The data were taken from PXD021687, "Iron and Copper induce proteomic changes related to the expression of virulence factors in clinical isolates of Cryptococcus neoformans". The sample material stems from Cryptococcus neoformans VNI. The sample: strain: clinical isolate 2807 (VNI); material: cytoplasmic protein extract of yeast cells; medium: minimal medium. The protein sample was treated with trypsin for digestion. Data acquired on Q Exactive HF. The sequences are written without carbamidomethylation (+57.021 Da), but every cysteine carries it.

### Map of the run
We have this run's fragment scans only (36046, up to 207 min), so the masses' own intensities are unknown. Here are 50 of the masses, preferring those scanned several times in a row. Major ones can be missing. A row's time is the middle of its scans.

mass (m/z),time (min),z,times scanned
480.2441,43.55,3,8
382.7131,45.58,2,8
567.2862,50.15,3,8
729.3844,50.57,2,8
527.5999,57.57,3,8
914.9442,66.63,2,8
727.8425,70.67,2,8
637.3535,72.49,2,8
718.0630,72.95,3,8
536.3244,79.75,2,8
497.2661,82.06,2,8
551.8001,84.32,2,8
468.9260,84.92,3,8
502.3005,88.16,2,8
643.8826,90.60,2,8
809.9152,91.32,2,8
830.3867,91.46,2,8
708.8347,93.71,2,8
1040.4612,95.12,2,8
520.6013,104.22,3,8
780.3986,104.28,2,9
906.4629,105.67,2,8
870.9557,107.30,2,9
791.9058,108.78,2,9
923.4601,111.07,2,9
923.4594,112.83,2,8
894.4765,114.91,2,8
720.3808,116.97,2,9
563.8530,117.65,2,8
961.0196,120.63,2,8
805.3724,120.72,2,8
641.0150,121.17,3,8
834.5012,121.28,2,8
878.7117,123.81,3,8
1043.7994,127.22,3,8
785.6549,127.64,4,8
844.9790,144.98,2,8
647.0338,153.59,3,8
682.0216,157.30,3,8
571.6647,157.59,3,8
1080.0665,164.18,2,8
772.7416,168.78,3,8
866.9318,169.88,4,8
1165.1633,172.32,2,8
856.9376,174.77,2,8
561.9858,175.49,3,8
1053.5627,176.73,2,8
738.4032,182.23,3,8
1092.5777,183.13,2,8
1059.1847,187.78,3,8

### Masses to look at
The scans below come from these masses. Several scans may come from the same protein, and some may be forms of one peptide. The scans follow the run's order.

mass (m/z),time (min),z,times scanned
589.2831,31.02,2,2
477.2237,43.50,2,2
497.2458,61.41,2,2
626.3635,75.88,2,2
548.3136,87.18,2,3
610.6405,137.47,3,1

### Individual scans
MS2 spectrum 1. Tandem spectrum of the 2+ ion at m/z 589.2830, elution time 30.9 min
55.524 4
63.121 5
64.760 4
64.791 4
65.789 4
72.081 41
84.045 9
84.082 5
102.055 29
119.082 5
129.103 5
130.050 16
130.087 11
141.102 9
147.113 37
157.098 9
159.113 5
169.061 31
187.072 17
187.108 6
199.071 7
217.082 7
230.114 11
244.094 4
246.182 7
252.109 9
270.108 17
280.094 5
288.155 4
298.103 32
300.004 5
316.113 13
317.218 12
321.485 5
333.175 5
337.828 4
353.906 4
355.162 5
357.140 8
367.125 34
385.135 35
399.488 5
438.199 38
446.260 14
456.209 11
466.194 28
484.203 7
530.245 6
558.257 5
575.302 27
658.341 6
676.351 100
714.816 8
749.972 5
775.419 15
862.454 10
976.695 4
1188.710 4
Hits:
1. EGESVTEEAVK [0.99]
Source protein: Probable enoyl-CoA hydratase, mitochondrial (CNAG_04531, J9VZQ9)
Explained peaks:
immonium V	72.08
immonium E-H2O	84.05
immonium K-NH3	84.08
a1	102.06
y1-H2O	129.10
y1-NH3	130.09
y1	147.11
internal SV-CO	159.11
b2-H2O	169.06
b2	187.07
internal SV	187.11
internal ES-H2O	199.07
internal ES	217.08
y2	246.18
y5^2	288.16
b3-H2O	298.10
b3	316.11
y3	317.22
b4-H2O	385.14
y4	446.26
b5-H2O	484.20
y5	575.30
y6-H2O	658.34
y6	676.35
y7	775.42
y8	862.45

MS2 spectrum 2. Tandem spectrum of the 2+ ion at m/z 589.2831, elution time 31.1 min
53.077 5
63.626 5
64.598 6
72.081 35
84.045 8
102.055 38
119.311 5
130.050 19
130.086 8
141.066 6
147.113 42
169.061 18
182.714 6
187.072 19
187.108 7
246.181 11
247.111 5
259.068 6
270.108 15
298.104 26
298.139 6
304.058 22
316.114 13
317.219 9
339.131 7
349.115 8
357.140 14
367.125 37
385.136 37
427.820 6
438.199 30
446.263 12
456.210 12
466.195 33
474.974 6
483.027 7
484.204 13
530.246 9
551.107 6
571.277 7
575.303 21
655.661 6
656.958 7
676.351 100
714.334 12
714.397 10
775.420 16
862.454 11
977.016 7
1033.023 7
Same precursor as scan 1 and at about the same time. Shared peaks include that scan's y1, y2, y3, y4, y5, y6, y7 and y8.
Hits:
1. EGESVTEEAVK [0.99]
Source protein: Probable enoyl-CoA hydratase, mitochondrial (CNAG_04531, J9VZQ9)
Explained peaks:
immonium V	72.08
immonium E-H2O	84.05
a1	102.06
y1-NH3	130.09
y1	147.11
b2-H2O	169.06
b2	187.07
internal SV	187.11
y2	246.18
b3-H2O	298.10
b3	316.11
y3	317.22
b4-H2O	385.14
y4	446.26
b5-H2O	484.20
y5	575.30
y6	676.35
y7	775.42
y8	862.45

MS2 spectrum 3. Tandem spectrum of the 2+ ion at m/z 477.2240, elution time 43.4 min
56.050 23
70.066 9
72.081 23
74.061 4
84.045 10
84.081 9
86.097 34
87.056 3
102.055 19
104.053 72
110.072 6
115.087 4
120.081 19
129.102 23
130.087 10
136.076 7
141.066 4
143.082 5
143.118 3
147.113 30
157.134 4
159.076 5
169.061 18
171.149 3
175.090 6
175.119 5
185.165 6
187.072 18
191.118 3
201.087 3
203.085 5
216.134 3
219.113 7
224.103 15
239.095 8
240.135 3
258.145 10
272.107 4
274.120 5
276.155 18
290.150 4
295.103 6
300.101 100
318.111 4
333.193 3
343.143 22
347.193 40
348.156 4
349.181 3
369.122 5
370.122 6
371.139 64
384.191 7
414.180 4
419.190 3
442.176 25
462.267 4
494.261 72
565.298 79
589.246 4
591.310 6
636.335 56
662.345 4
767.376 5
Hits:
1. EGMAAFAEK [0.99]
Source protein: Probable enoyl-CoA hydratase, mitochondrial (CNAG_04531, J9VZQ9)
Explained peaks:
immonium E-H2O	84.05
immonium K-NH3	84.08
a1	102.06
immonium M	104.05
internal AA-CO	115.09
immonium F	120.08
y1-H2O	129.10
y1-NH3	130.09
internal AA	143.08
y1	147.11
a2	159.08
b2-H2O	169.06
internal MA-CO	175.09
b2	187.07
internal AF-CO	191.12
internal AE	201.09
internal MA	203.09
internal AF	219.11
y2-H2O	258.15
internal MAA	274.12
y2	276.16
internal AAF	290.15
b3-H2O	300.10
b3	318.11
y3	347.19
internal FAE	348.16
b4-H2O	371.14
y7^2	384.19
internal AFAE	419.19
b5-H2O	442.18
y4	494.26
y5	565.30
b6-H2O	589.25
y6	636.34
y7	767.38

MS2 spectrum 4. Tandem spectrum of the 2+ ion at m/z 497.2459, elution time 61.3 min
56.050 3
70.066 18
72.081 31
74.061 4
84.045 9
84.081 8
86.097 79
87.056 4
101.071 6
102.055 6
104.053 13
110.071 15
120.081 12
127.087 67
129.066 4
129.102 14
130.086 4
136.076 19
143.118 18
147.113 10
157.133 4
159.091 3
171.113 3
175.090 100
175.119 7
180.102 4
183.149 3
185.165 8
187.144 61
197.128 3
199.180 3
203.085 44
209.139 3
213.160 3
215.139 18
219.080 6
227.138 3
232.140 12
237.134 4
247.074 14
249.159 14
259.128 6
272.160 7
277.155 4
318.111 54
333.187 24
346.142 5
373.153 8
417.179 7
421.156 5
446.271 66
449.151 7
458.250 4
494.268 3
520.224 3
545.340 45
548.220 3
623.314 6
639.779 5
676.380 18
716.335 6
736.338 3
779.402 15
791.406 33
Hits:
1. AMDMVLTGR [0.99]
Source protein: Probable enoyl-CoA hydratase, mitochondrial (CNAG_04531, J9VZQ9)
Explained peaks:
immonium V	72.08
immonium T	74.06
immonium L/I	86.10
immonium M	104.05
a2	175.09
y1	175.12
internal VL-CO	185.17
internal LT-CO	187.14
internal LT-H2O	197.13
b2	203.09
internal VL	213.16
internal LT	215.14
internal MD-CO	219.08
y2	232.14
internal MD	247.07
internal LTG	272.16
b3	318.11
y3	333.19
internal DMV	346.14
a4	421.16
y4	446.27
b4	449.15
a5	520.22
y5	545.34
b5	548.22
y6	676.38
y7	791.41

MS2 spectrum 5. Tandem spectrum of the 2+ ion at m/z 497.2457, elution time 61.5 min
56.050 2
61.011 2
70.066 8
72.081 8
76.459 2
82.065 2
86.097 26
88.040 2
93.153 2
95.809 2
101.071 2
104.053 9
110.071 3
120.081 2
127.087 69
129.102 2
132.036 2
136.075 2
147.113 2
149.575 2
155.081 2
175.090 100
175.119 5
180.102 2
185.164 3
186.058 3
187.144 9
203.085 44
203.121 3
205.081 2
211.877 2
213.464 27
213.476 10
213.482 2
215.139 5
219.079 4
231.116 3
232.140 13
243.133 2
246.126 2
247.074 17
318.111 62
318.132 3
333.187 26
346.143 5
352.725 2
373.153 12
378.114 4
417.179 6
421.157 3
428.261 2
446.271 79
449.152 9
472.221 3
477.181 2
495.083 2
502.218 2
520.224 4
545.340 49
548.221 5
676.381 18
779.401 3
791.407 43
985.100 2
Same precursor as scan 4 and at about the same time. Recurring here: that scan's b5, y1, y2, y3, y4, y5, y6 and y7.
Hits:
1. AMDMVLTGR [0.99]
Source protein: Probable enoyl-CoA hydratase, mitochondrial (CNAG_04531, J9VZQ9)
Explained peaks:
immonium V	72.08
immonium L/I	86.10
immonium D	88.04
immonium M	104.05
a2	175.09
y1	175.12
internal LT-CO	187.14
b2	203.09
internal MV-CO	203.12
internal LT	215.14
internal MD-CO	219.08
internal MV	231.12
y2	232.14
internal MD	247.07
b3	318.11
y3	333.19
internal DMV	346.14
internal MDM	378.11
a4	421.16
y4-H2O	428.26
y4	446.27
b4	449.15
internal MDMV	477.18
a5	520.22
y5	545.34
b5	548.22
y6	676.38
y7	791.41

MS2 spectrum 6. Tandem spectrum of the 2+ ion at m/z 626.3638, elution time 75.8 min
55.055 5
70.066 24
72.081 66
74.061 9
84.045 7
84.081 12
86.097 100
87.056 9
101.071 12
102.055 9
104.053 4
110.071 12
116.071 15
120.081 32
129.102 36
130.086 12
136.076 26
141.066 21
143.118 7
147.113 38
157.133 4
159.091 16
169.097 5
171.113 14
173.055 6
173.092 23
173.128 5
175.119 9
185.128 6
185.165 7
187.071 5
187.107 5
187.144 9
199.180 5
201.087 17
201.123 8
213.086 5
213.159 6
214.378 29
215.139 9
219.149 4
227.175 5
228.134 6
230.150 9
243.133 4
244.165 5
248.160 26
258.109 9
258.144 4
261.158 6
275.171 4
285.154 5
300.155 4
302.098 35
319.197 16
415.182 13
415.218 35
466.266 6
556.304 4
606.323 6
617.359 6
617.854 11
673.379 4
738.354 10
Hits:
1. RLFQQLFATK [0.99]
Source protein: Probable enoyl-CoA hydratase, mitochondrial (CNAG_04531, J9VZQ9)
Explained peaks:
immonium T	74.06
immonium Q-NH3	84.05
immonium K-NH3	84.08
immonium L/I	86.10
immonium Q	101.07
immonium F	120.08
y1-H2O	129.10
y1-NH3	130.09
y1	147.11
y2-H2O	230.15
y2	248.16
y3	319.20
y4	466.27
parent-H2O^2	617.36
parent-NH3^2	617.85
b5	673.38

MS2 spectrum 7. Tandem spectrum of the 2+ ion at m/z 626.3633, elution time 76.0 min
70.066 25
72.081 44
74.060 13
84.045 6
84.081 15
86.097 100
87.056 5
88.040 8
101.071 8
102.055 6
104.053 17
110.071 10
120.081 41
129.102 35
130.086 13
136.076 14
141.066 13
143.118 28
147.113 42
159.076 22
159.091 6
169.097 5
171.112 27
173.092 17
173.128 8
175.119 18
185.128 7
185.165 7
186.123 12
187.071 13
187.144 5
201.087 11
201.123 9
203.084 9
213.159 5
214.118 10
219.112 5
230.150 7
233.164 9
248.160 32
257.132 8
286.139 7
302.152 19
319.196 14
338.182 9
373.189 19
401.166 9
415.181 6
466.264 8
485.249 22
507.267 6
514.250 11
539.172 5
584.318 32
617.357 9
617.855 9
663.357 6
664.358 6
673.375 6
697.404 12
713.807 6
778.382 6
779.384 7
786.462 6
The same precursor as scan 6 and at about the same time. Recurring here: scan 6's b5, y1, y2, y3 and y4.
Hits:
1. RLFQQLFATK [0.99]
Source protein: Probable enoyl-CoA hydratase, mitochondrial (CNAG_04531, J9VZQ9)
Explained peaks:
immonium T	74.06
immonium Q-NH3	84.05
immonium K-NH3	84.08
immonium L/I	86.10
immonium Q	101.07
immonium F	120.08
y1-H2O	129.10
y1-NH3	130.09
y1	147.11
y2-H2O	230.15
y2	248.16
y3	319.20
y4	466.26
parent-H2O^2	617.36
parent-H2O^2 M+1	617.86
b5	673.38
b6	786.46
Probably co-isolated: AVMAVDGVNAFR/2 at m/z 625.32, with b2 171.11, y1 175.12, b3 302.15, b4 373.19, y4 507.27, y6 663.36, y7 778.38

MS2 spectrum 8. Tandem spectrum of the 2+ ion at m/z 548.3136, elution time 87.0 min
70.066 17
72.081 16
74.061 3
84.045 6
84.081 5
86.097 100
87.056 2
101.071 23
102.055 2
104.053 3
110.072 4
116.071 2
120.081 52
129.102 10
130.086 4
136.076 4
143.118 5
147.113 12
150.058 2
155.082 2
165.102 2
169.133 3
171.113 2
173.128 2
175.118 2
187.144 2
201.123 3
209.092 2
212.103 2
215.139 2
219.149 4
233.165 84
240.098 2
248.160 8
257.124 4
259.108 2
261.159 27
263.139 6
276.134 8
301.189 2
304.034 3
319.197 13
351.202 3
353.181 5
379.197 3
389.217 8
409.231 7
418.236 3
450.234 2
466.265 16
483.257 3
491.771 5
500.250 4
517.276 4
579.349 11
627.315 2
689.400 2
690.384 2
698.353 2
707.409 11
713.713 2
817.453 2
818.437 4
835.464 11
Against scan 7, the neutral mass is about 156.10 Da lighter. Shared peaks include scan 7's y1, y2, y3 and y4. Moved by the same mass: scan 7's b5 to 517.28 (b4 here).
Hits:
1. LFQQLFATK [0.99]
Source protein: Probable enoyl-CoA hydratase, mitochondrial (CNAG_04531, J9VZQ9)
Explained peaks:
immonium T	74.06
immonium Q-NH3	84.05
immonium K-NH3	84.08
immonium L/I	86.10
immonium Q	101.07
immonium F	120.08
y1-H2O	129.10
y1-NH3	130.09
y1	147.11
a2	233.17
y2	248.16
internal QQ	257.12
b2	261.16
internal FQ	276.13
y3-H2O	301.19
y3	319.20
b3	389.22
y7-H2O^2	409.23
y7^2	418.24
y4	466.27
y8-NH3^2	483.26
y8^2	491.77
b4-NH3	500.25
b4	517.28
y5	579.35
y6-H2O	689.40
y6-NH3	690.38
y6	707.41
y7-H2O	817.45
y7-NH3	818.44
y7	835.46

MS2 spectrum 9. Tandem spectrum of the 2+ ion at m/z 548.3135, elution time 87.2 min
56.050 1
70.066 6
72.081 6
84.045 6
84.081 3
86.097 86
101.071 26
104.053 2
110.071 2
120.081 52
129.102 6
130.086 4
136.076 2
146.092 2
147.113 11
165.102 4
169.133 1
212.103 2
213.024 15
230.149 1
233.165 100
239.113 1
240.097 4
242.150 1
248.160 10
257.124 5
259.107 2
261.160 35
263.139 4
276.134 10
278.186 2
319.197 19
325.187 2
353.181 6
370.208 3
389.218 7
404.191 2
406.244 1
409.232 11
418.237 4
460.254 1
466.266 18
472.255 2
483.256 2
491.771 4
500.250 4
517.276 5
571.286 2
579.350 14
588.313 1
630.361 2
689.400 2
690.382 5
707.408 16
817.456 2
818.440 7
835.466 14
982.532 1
Same precursor as scan 8 and at about the same time. The peaks in common include that scan's y2, y3, y4, y5, y6, y7, y7^2 and y8^2.
Hits:
1. LFQQLFATK [0.99]
Source protein: Probable enoyl-CoA hydratase, mitochondrial (CNAG_04531, J9VZQ9)
Explained peaks:
immonium Q-NH3	84.05
immonium K-NH3	84.08
immonium L/I	86.10
immonium Q	101.07
immonium F	120.08
y1-H2O	129.10
y1-NH3	130.09
y1	147.11
y2-H2O	230.15
a2	233.17
internal QL	242.15
y2	248.16
internal QQ	257.12
b2	261.16
internal FQ	276.13
y3	319.20
internal QQL	370.21
b3	389.22
internal FQQ	404.19
y7-H2O^2	409.23
y7^2	418.24
internal QLFA	460.25
y4	466.27
y8-NH3^2	483.26
y8^2	491.77
b4-NH3	500.25
b4	517.28
y5	579.35
b5	630.36
y6-H2O	689.40
y6-NH3	690.38
y6	707.41
y7-H2O	817.46
y7-NH3	818.44
y7	835.47
y8	982.53

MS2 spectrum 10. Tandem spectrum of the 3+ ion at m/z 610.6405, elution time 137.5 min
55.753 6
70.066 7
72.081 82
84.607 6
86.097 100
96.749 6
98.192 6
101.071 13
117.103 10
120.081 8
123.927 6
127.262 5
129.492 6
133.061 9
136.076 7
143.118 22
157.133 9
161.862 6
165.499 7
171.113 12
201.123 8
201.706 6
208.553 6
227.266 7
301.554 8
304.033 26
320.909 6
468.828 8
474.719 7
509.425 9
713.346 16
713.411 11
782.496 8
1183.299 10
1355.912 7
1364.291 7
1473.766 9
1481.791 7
Hits: none found

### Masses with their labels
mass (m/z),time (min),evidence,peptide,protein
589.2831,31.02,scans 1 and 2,EGESVTEEAVK,"Probable enoyl-CoA hydratase, mitochondrial (J9VZQ9)"
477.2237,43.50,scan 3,EGMAAFAEK,"Probable enoyl-CoA hydratase, mitochondrial (J9VZQ9)"
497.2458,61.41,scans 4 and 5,AMDMVLTGR,"Probable enoyl-CoA hydratase, mitochondrial (J9VZQ9)"
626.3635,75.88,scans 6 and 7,RLFQQLFATK,"Probable enoyl-CoA hydratase, mitochondrial (J9VZQ9)"
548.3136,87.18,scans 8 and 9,LFQQLFATK,"Probable enoyl-CoA hydratase, mitochondrial (J9VZQ9)"
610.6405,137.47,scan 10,unknown,-

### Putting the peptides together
- Scans 1, 2, 3, 4, 5, 6, 7, 8 and 9: 5 peptides of Probable enoyl-CoA hydratase, mitochondrial (CNAG_04531, J9VZQ9). These scans cover residues 180-188, 207-217, 254-263 and 267-275 of its 283 residues.